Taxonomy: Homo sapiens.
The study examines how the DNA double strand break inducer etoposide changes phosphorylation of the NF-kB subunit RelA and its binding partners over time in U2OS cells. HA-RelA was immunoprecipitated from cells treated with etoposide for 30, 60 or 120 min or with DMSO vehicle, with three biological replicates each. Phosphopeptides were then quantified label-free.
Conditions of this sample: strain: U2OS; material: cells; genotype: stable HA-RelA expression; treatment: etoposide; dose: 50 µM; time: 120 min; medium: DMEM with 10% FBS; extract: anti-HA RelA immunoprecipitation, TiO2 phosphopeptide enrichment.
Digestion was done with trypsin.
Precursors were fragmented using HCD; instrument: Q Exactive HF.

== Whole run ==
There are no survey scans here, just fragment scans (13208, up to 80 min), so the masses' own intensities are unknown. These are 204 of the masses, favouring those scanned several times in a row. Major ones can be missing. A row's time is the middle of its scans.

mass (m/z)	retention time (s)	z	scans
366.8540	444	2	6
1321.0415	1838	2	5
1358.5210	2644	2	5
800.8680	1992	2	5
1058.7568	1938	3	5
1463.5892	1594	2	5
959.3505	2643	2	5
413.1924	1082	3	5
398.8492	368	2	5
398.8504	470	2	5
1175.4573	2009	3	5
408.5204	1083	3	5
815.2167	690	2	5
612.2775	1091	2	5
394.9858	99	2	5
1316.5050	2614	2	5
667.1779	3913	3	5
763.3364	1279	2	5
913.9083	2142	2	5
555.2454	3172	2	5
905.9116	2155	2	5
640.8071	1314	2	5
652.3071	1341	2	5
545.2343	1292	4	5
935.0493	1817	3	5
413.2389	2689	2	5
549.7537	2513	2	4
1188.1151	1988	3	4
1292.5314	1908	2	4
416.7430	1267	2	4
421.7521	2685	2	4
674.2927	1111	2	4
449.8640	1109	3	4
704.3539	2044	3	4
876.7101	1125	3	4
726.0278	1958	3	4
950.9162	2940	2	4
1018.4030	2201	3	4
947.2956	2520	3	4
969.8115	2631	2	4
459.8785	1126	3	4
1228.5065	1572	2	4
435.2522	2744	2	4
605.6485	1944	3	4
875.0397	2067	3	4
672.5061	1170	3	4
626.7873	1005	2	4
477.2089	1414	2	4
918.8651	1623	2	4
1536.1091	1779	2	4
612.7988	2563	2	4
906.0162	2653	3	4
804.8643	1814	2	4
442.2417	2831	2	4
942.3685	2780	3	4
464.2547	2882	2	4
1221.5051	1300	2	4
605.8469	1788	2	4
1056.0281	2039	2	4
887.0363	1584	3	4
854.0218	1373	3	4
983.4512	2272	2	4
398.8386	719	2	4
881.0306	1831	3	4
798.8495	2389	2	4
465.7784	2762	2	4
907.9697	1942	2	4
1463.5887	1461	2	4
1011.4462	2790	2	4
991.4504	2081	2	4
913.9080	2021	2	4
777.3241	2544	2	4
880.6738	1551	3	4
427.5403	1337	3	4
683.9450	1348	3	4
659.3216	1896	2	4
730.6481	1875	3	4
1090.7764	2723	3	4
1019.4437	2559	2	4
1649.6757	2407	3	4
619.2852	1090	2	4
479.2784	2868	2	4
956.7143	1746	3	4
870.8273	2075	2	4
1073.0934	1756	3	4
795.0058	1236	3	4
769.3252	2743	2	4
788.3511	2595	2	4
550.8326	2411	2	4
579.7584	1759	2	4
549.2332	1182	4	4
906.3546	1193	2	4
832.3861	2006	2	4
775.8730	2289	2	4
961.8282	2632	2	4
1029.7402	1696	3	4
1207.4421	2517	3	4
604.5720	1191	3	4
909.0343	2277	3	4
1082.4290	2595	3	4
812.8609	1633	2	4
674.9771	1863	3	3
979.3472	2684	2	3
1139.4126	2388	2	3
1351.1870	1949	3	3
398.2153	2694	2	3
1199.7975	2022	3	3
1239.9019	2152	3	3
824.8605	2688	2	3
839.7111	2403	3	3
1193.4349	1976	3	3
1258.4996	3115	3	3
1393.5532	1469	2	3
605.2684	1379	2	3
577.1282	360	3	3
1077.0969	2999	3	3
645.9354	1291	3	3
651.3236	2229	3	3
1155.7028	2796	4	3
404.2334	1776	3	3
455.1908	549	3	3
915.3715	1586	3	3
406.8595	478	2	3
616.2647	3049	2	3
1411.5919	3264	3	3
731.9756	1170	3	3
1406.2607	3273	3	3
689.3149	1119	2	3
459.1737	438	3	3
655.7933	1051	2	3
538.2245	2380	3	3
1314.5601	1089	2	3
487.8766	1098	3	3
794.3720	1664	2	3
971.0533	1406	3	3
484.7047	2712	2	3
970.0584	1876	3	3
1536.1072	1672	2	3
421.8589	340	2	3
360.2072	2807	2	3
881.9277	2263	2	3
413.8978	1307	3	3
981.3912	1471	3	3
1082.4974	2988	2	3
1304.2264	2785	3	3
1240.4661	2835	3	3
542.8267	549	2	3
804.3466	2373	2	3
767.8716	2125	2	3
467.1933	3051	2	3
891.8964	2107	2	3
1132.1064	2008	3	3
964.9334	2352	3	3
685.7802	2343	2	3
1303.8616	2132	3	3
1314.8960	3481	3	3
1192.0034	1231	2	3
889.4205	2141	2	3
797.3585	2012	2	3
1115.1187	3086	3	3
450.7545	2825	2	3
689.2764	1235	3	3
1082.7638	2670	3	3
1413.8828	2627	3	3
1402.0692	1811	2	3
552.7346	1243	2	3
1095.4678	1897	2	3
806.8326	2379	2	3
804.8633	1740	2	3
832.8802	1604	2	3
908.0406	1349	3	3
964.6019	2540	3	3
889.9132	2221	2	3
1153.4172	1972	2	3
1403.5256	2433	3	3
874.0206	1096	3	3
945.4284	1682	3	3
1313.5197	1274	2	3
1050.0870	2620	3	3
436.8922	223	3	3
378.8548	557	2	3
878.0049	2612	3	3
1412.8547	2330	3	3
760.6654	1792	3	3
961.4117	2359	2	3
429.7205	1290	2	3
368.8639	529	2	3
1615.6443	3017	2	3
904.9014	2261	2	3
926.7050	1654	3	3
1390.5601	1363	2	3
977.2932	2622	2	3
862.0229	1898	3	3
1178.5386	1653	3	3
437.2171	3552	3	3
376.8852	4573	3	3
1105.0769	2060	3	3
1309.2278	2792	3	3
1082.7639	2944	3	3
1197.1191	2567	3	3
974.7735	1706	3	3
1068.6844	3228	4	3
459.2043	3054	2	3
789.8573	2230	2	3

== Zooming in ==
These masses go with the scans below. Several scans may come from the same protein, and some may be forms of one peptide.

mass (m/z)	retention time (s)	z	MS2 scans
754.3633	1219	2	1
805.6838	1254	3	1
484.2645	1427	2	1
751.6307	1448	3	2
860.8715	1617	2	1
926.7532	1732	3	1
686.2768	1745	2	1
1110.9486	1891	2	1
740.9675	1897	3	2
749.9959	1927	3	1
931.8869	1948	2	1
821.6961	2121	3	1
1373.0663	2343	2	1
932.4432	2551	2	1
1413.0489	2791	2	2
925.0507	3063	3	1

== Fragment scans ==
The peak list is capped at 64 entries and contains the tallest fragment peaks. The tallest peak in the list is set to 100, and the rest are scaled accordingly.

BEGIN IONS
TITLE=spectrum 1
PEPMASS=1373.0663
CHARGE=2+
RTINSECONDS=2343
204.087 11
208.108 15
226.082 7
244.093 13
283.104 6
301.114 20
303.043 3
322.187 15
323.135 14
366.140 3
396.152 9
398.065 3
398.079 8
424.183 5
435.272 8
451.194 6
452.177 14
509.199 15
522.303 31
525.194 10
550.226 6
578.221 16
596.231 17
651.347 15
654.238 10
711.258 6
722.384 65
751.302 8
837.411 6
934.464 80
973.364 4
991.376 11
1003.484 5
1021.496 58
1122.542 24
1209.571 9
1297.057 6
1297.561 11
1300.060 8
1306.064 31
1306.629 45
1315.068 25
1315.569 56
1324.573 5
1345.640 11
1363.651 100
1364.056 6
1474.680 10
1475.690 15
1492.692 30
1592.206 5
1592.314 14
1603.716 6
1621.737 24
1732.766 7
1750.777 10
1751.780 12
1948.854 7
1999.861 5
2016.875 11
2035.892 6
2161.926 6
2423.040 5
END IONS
Peptide: QPNEGSS(+79.97)SQEEEGPSTSPDAESLFR
Match probability: 50%
Also possible: QPNEGSSS(+79.97)QEEEGPSTSPDAESLFR, probability 45%
Source protein: Melanoma-associated antigen 4 (MAGEA4, P43358)
Assignments, assuming the first: y2 = 322.187; y3 = 435.272; y4 = 522.303; y5 = 651.347; y6 = 722.384; y7 = 837.411; y8 = 934.464; y9 = 1021.496; y10 = 1122.542; y11 = 1209.571; y12 = 1306.629; y13 = 1363.651; y14 = 1492.692; y15 = 1621.737; y16 = 1750.777; y9-H2O = 1003.484; y13-H2O = 1345.640; y14-H2O = 1474.680; y15-H2O = 1603.716; y16-H2O = 1732.766; y18-NH3 = 1948.854; b2-H2O = 208.108; b3-NH3 = 323.135; b4-H2O = 451.194; b4-NH3 = 452.177; b5-NH3 = 509.199; b6-NH3 = 596.231; parent-H2O++ = 1364.056; internal-NE-H2O = 226.082; internal-NE = 244.093; internal-NEG-H2O = 283.104; internal-NEG = 301.114; y14-H2O M+1 = 1475.690; y16 M+1 = 1751.780

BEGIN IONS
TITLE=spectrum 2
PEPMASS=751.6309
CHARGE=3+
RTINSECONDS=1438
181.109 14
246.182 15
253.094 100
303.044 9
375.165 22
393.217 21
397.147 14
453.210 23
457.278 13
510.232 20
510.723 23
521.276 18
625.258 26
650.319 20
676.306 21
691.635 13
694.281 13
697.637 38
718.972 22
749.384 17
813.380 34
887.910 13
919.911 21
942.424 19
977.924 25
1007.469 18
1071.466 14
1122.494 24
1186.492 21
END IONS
Peptide: HDSGLDS(+79.97)M(+15.99)KDEEYEQM(+15.99)VK
Match probability: 99%
Source protein: NF-kappa-B inhibitor alpha (NFKBIA, P25963)
Assignments: y2 = 246.182; y3 = 393.217; y4 = 521.276; y5 = 650.319; y6 = 813.380; y7 = 942.424; y8 = 1071.466; y9 = 1186.492; b2 = 253.094; b4 = 397.147; b5 = 510.232; b6 = 625.258; y4-CH4SO = 457.278; y6-CH4SO = 749.384; y8-CH4SO = 1007.469; y9-CH4SO = 1122.494; b7-H3PO4 = 694.281; parent-H3PO4+++ = 718.972

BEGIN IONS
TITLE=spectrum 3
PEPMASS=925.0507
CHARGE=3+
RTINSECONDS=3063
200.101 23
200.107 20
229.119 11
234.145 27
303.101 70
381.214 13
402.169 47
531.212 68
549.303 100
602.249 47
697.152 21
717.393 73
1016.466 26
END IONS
Peptide: (+42.01)-MEVEAVC(+57.02)GGAGEVEAQDS(+79.97)DPAPAFSK
Match probability: 90%
Source protein: Replication factor C subunit 2 (RFC2, P35250)
Assignments: y2 = 234.145; y3 = 381.214; y5 = 549.303; y7 = 717.393; b2 = 303.101; b3 = 402.169; b4 = 531.212; b5 = 602.249; y10-H3PO4 = 1016.466; internal-AQ = 200.101; internal-EV = 229.119

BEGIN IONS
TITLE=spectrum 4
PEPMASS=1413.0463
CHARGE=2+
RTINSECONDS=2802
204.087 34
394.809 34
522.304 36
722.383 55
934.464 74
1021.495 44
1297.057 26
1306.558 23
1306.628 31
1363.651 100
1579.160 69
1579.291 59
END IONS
Peptide: QPNEGSS(+79.97)S(+79.97)QEEEGPSTSPDAESLFR
Match probability: 35%
Also possible: QPNEGS(+79.97)SS(+79.97)QEEEGPSTSPDAESLFR, probability 30%; QPNEGS(+79.97)S(+79.97)SQEEEGPSTSPDAESLFR, probability 25%
Source protein: Melanoma-associated antigen 4 (MAGEA4, P43358)
Assignments, assuming the first: y4 = 522.304; y6 = 722.383; y8 = 934.464; y9 = 1021.495; y12 = 1306.628; y13 = 1363.651

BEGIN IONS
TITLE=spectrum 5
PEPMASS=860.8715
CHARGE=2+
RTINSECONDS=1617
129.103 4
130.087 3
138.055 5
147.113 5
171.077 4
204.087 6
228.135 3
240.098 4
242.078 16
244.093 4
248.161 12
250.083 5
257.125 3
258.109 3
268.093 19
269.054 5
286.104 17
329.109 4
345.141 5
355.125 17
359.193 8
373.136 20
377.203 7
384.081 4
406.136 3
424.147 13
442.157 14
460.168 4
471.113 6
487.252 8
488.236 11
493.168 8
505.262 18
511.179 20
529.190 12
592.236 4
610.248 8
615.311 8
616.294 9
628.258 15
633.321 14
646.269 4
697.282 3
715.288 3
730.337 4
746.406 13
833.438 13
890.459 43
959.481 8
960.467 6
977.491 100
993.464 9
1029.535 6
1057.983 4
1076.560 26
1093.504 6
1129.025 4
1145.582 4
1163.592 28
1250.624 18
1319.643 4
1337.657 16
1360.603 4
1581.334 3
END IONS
Peptide: ST(+79.97)DSSSVSGSLQQETK
Match probability: 90%
Also possible: S(+79.97)TDSSSVSGSLQQETK, probability 10%
Source protein: Caspase activity and apoptosis inhibitor 1 (CAAP1, Q9H8G2)
Assignments, assuming the first: y1 = 147.113; y2 = 248.161; y3 = 377.203; y4 = 505.262; y5 = 633.321; y6 = 746.406; y7 = 833.438; y8 = 890.459; y9 = 977.491; y10 = 1076.560; y11 = 1163.592; y12 = 1250.624; y13 = 1337.657; b2 = 269.054; b3 = 384.081; b4 = 471.113; y1-H2O = 129.103; y1-NH3 = 130.087; y3-H2O = 359.193; y4-H2O = 487.252; y4-NH3 = 488.236; y5-H2O = 615.311; y5-NH3 = 616.294; y9-H2O = 959.481; y9-NH3 = 960.467; y11-H2O = 1145.582; y13-H2O = 1319.643; b2-H3PO4 = 171.077; b3-H3PO4 = 286.104; b4-H3PO4 = 373.136; b5-H3PO4 = 460.168; b7-H3PO4 = 646.269; internal-QE-H2O = 240.098; internal-QQ = 257.125; internal-QE = 258.109

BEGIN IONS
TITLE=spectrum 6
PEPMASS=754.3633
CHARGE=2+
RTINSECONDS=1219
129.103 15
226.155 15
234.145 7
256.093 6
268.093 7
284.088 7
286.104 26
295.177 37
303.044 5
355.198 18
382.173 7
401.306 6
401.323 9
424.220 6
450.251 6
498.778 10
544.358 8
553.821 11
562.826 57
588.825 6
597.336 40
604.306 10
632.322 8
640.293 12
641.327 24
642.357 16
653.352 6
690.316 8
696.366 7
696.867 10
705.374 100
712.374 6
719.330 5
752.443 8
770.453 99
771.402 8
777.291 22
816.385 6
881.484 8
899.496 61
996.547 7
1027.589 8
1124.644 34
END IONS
Peptide: SES(+79.97)PKEPEQLRK
Match probability: 99%
Source protein: Heterogeneous nuclear ribonucleoprotein A1 (HNRNPA1, P09651) (or a close relative)
Assignments: y4 = 544.358; y6 = 770.453; y7 = 899.496; y7++ = 450.251; y8 = 1027.589; y9 = 1124.644; y9++ = 562.826; y1-H2O = 129.103; y6-H2O = 752.443; y7-H2O = 881.484; y9-H2O++ = 553.821; y10-H3PO4++ = 597.336; b3-H3PO4 = 286.104; b6-H3PO4 = 640.293; b11-H3PO4++ = 632.322; parent-H3PO4++ = 705.374; internal-PK = 226.155; internal-PKE = 355.198

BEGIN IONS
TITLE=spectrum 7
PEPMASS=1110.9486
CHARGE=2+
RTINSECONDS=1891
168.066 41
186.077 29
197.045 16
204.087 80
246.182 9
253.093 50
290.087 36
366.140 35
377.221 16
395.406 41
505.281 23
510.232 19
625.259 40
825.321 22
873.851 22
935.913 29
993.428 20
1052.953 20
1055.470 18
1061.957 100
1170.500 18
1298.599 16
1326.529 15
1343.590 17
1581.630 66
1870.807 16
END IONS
Compared with scan 2, this peptide measures about 31.99 Da lighter. Recurring here: that scan's b2, b5, b6 and y2.
Peptide: HDSGLDS(+79.97)MKDEEYEQMVK
Match probability: 99%
Source protein: NF-kappa-B inhibitor alpha (NFKBIA, P25963)
Assignments: y2 = 246.182; y3 = 377.221; y4 = 505.281; y8 = 1055.470; y9 = 1170.500; y10 = 1298.599; b2 = 253.093; b5 = 510.232; b6 = 625.259; y16-H3PO4 = 1870.807; y16-H3PO4++ = 935.913; y17-H3PO4++ = 993.428; b8-H3PO4 = 825.321; b12-H3PO4 = 1326.529; b15-H3PO4++ = 873.851; parent-H3PO4++ = 1061.957

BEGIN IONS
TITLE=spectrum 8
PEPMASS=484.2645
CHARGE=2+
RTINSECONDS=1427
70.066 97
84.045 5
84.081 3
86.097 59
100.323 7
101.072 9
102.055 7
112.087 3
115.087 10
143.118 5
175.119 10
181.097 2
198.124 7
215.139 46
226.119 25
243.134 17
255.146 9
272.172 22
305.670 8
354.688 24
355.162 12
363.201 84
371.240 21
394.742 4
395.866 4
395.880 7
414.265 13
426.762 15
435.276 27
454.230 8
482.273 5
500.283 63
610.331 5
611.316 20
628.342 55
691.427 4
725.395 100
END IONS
Peptide: LEPQEVPR
Match probability: 99%
Source protein: NF-kappa-B inhibitor alpha (NFKBIA, P25963)
Assignments: y1 = 175.119; y2 = 272.172; y3 = 371.240; y4 = 500.283; y5 = 628.342; y6 = 725.395; y6++ = 363.201; b2 = 243.134; y2-NH3 = 255.146; y4-H2O = 482.273; y5-H2O = 610.331; y5-NH3 = 611.316; y5-H2O++ = 305.670; y6-NH3++ = 354.688; a2 = 215.139; internal-PQ-CO = 198.124; internal-PQ = 226.119; internal-EPQ = 355.162; internal-PQEV = 454.230; P immonium = 70.066; E-H2O immonium = 84.045; L/I immonium = 86.097; Q immonium = 101.072; E immonium = 102.055; R-NH3 immonium = 112.087

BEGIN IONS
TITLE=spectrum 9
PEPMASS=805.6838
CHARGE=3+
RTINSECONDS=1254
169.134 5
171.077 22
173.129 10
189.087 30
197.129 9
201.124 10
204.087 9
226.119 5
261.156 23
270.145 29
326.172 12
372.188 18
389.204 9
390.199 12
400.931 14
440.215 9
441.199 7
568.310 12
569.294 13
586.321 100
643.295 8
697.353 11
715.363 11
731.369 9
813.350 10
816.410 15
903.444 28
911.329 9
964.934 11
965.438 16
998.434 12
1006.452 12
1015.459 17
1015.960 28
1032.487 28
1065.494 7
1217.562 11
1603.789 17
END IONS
Peptide: STVTGERQS(+79.97)GDGQESTEPVENK
Match probability: 99%
Source protein: Protein CASC3 (CASC3, O15234)
Assignments: y2 = 261.156; y3 = 390.199; y5 = 586.321; y6 = 715.363; y7 = 816.410; y8 = 903.444; y9 = 1032.487; y11 = 1217.562; b2 = 189.087; b4 = 389.204; b7 = 731.369; y3-H2O = 372.188; y5-H2O = 568.310; y5-NH3 = 569.294; y6-H2O = 697.353; y9-NH3 = 1015.459; y18-H3PO4++ = 964.934; b2-H2O = 171.077; b3-H2O = 270.145; b13-H3PO4++ = 643.295; internal-PV-CO = 169.134; internal-TV-CO = 173.129; internal-PV = 197.129; internal-TV = 201.124; internal-EPV = 326.172; internal-PVEN = 440.215; y18-H3PO4++ M+1 = 965.438

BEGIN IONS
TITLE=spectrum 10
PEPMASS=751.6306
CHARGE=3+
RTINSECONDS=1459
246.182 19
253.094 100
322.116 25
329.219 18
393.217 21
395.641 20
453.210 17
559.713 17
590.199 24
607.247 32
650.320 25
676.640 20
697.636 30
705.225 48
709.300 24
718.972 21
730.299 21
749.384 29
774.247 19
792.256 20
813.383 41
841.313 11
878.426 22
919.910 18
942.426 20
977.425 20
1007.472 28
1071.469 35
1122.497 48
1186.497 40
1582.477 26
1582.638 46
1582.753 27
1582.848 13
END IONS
Same precursor as scan 2 and at about the same time. A modification may sit on another residue here, which would move the fragments between the two sites. Shared peaks include that scan's b2, y2, y3, y5, y6, y7, y8 and y9.
Peptide: HDS(+79.97)GLDSM(+15.99)KDEEYEQM(+15.99)VK
Match probability: 99%
Source protein: NF-kappa-B inhibitor alpha (NFKBIA, P25963)
Assignments: y2 = 246.182; y3 = 393.217; y5 = 650.320; y6 = 813.383; y7 = 942.426; y8 = 1071.469; y9 = 1186.497; b2 = 253.094; b5 = 590.199; b6 = 705.225; b7 = 792.256; y3-CH4SO = 329.219; y6-CH4SO = 749.384; y7-CH4SO = 878.426; y8-CH4SO = 1007.472; y9-CH4SO = 1122.497; b3-H3PO4 = 322.116; b6-H3PO4 = 607.247; b7-H2O = 774.247; b8-H3PO4 = 841.313; parent-H3PO4+++ = 718.972; parent-CH4SO+++ = 730.299

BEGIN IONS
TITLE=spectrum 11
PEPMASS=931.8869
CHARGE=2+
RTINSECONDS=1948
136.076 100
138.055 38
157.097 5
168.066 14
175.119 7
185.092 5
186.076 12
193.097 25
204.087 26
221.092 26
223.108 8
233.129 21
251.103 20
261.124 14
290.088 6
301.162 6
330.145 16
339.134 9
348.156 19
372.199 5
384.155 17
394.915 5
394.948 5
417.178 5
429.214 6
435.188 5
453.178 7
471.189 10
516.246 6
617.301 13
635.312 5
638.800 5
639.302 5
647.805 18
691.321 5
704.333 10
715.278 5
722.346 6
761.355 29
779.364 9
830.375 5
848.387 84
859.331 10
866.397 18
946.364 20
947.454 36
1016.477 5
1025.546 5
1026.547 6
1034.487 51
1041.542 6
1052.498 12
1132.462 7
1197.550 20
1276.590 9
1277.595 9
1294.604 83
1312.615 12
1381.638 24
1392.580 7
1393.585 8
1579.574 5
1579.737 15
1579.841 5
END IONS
Peptide: GYYSPYSVSGSGSTAGS(+79.97)R
Match probability: 95%
Source protein: Plectin (PLEC, Q15149)
Assignments: y1 = 175.119; y7 = 715.278; y9 = 859.331; y10 = 946.364; y12 = 1132.462; y14 = 1392.580; b2 = 221.092; b3 = 384.155; b4 = 471.189; b14 = 1393.585; y3-H3PO4 = 301.162; y4-H3PO4 = 372.199; y7-H3PO4 = 617.301; y8-H3PO4 = 704.333; y9-H3PO4 = 761.355; y10-H3PO4 = 848.387; y11-H3PO4 = 947.454; y12-H3PO4 = 1034.487; y13-H3PO4 = 1197.550; y14-H3PO4 = 1294.604; y14-H3PO4++ = 647.805; y15-H3PO4 = 1381.638; y15-H3PO4++ = 691.321; b4-H2O = 453.178; a2 = 193.097; internal-SP-CO = 157.097; internal-SP = 185.092; internal-YS-CO = 223.108; internal-PY-CO = 233.129; internal-YS = 251.103; internal-PY = 261.124; internal-YSP-H2O = 330.145; internal-YSP = 348.156; internal-SPYS = 435.188; Y immonium = 136.076

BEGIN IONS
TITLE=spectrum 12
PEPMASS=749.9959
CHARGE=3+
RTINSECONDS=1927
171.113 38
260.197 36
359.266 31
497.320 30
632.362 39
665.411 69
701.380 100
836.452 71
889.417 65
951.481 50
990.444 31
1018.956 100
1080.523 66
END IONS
Peptide: IGSDGS(+79.97)QEDAKEDGFGSEVIK
Match probability: 85%
Also possible: IGS(+79.97)DGSQEDAKEDGFGSEVIK, probability 5%
Source protein: Zinc finger protein 711 (ZNF711, Q9Y462)
Assignments, assuming the first: y2 = 260.197; y3 = 359.266; y6 = 632.362; y8 = 836.452; y9 = 951.481; y10 = 1080.523; b2 = 171.113; y17-H3PO4++ = 889.417; y19-H3PO4++ = 990.444; y20-H3PO4++ = 1018.956

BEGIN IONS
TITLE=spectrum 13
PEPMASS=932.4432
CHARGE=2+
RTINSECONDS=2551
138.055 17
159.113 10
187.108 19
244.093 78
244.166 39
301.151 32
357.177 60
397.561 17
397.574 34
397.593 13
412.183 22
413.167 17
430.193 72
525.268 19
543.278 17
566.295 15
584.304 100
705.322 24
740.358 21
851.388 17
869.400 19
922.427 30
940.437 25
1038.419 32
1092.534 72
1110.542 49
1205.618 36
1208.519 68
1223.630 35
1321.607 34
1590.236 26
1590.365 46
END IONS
Peptide: SVNEILGLAESS(+79.97)PNEPK
Match probability: 75%
Also possible: SVNEILGLAES(+79.97)SPNEPK, probability 25%
Source protein: Caspase activity and apoptosis inhibitor 1 (CAAP1, Q9H8G2)
Assignments, assuming the first: y2 = 244.166; y5 = 584.304; y9 = 1038.419; y11 = 1208.519; y12 = 1321.607; b2 = 187.108; b3 = 301.151; b4 = 430.193; b5 = 543.278; y5-H2O = 566.295; y7-H3PO4 = 740.358; y8-H3PO4 = 869.400; y9-H3PO4 = 940.437; y11-H3PO4 = 1110.542; y12-H3PO4 = 1223.630; b4-H2O = 412.183; b4-NH3 = 413.167; b5-H2O = 525.268; a2 = 159.113; internal-NE = 244.093; internal-NEI = 357.177

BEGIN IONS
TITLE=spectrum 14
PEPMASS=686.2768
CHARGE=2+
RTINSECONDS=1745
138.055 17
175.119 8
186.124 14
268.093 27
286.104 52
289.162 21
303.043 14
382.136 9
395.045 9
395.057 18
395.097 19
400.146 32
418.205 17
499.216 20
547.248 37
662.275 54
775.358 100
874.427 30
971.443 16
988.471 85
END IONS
Peptide: S(+79.97)SENVLDEEGGR
Match probability: 50%
Also possible: SS(+79.97)ENVLDEEGGR, probability 45%
Source protein: Microtubule-associated serine/threonine-protein kinase 3 (MAST3, O60307)
Assignments, assuming the first: y1 = 175.119; y3 = 289.162; y4 = 418.205; y5 = 547.248; y6 = 662.275; y7 = 775.358; y8 = 874.427; y9 = 988.471; y9-NH3 = 971.443; b3-H3PO4 = 286.104; b4-H3PO4 = 400.146; b5-H3PO4 = 499.216

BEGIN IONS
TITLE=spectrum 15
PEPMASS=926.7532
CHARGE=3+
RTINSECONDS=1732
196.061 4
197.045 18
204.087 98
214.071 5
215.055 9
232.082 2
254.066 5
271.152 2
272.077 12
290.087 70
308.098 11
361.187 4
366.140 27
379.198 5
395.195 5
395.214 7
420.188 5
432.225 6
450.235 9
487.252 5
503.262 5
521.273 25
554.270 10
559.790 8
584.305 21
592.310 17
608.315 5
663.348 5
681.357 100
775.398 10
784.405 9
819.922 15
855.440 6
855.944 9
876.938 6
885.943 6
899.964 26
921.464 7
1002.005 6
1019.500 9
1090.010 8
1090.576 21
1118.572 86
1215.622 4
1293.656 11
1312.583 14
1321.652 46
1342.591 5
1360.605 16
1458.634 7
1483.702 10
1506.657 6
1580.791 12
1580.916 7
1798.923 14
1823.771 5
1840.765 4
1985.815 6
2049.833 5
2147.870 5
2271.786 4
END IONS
Peptide: unidentified

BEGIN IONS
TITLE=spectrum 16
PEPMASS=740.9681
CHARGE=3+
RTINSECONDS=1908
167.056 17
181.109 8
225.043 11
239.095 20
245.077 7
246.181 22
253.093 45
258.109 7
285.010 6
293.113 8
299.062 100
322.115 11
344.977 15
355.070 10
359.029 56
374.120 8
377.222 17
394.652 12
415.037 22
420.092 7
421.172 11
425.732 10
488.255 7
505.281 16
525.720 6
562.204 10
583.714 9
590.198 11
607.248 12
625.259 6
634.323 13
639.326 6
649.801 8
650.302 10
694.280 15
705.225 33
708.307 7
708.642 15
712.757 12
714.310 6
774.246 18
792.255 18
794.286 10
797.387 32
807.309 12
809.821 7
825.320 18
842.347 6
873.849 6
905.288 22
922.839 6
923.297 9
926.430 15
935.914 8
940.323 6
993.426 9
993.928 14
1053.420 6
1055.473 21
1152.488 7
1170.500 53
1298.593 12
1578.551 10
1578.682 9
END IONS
Same neutral mass as scan 7, at another charge and at about the same time. A modification may sit on another residue here, which would move the fragments between the two sites. Shared peaks include scan 7's b2, y2, y3, y4, y8, y9 and y10.
Peptide: HDS(+79.97)GLDSMKDEEYEQMVK
Match probability: 99%
Source protein: NF-kappa-B inhibitor alpha (NFKBIA, P25963)
Assignments: y2 = 246.181; y3 = 377.222; y4 = 505.281; y5 = 634.323; y6 = 797.387; y7 = 926.430; y8 = 1055.473; y9 = 1170.500; y10 = 1298.593; y10++ = 649.801; b2 = 253.093; b3 = 420.092; b5 = 590.198; b6 = 705.225; b7 = 792.255; b8 = 923.297; b10++ = 583.714; b12++ = 712.757; b13++ = 794.286; b15++ = 922.839; y4-NH3 = 488.255; y9-H2O = 1152.488; y16-H3PO4++ = 935.914; y17-H3PO4++ = 993.426; b3-H3PO4 = 322.115; b6-H3PO4 = 607.248; b7-H3PO4 = 694.280; b7-H2O = 774.246; b8-H3PO4 = 825.320; b8-H2O = 905.288; b14-H3PO4++ = 809.821; b15-H3PO4++ = 873.849; a5 = 562.204; parent-H3PO4+++ = 708.307; internal-DE = 245.077; internal-EQ = 258.109; internal-EY = 293.113; internal-DEE = 374.120; internal-YEQ = 421.172; y10++ M+1 = 650.302; parent-H3PO4+++ M+1 = 708.642; y17-H3PO4++ M+1 = 993.928

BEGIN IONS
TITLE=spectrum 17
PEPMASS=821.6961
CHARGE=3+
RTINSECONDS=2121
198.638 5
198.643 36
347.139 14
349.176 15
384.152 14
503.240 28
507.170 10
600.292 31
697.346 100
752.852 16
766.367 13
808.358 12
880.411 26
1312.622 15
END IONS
Peptide: AM(+15.99)QC(+57.02)IQIPNGDLQNS(+79.97)PPPAC(+57.02)R
Match probability: 90%
Source protein: StAR-related lipid transfer protein 13 (STARD13, Q9Y3M8)
Assignments: y4 = 503.240; y5 = 600.292; y6 = 697.346; y6++ = 349.176; b3 = 347.139; b4 = 507.170; y7-H3PO4 = 766.367; y8-H3PO4 = 880.411; y14-H3PO4++ = 752.852; internal-PNGD = 384.152

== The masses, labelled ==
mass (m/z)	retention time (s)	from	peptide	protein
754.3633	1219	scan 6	SES(+79.97)PKEPEQLRK	HNRNPA1 (or a close relative)
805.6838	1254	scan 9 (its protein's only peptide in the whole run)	STVTGERQS(+79.97)GDGQESTEPVENK	CASC3 (rests on one peptide)
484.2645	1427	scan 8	LEPQEVPR	NFKBIA
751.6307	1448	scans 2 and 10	HDS(+79.97)GLDSM(+15.99)KDEEYEQM(+15.99)VK	NFKBIA
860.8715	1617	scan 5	ST(+79.97)DSSSVSGSLQQETK (site uncertain)	CAAP1
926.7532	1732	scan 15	unassigned	-
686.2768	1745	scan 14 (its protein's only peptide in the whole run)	S(+79.97)SENVLDEEGGR (site uncertain)	MAST3 (rests on one peptide)
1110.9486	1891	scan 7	HDSGLDS(+79.97)MKDEEYEQMVK	NFKBIA
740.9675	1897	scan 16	HDS(+79.97)GLDSMKDEEYEQMVK	NFKBIA
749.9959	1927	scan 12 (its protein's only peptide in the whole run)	IGSDGS(+79.97)QEDAKEDGFGSEVIK (site uncertain)	ZNF711 (rests on one peptide)
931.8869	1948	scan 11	GYYSPYSVSGSGSTAGS(+79.97)R	PLEC
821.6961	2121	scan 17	AM(+15.99)QC(+57.02)IQIPNGDLQNS(+79.97)PPPAC(+57.02)R	STARD13
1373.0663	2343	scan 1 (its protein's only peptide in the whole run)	QPNEGSS(+79.97)SQEEEGPSTSPDAESLFR (site uncertain)	MAGEA4 (rests on one peptide)
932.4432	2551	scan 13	SVNEILGLAESS(+79.97)PNEPK (site uncertain)	CAAP1
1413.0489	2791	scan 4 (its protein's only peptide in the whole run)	QPNEGSS(+79.97)S(+79.97)QEEEGPSTSPDAESLFR (site uncertain)	MAGEA4 (rests on one peptide)
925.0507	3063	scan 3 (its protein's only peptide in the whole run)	(+42.01)-MEVEAVC(+57.02)GGAGEVEAQDS(+79.97)DPAPAFSK	RFC2 (rests on one peptide)

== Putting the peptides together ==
- Scans 2, 7, 8, 10 and 16: 2 peptides of NF-kappa-B inhibitor alpha (NFKBIA, P25963). These scans cover residues 30-47 and 54-61 of its 317 residues.
- Scans 5 and 13: 2 peptides of Caspase activity and apoptosis inhibitor 1 (CAAP1, Q9H8G2). These scans cover residues 89-104 and 301-317 of its 361 residues.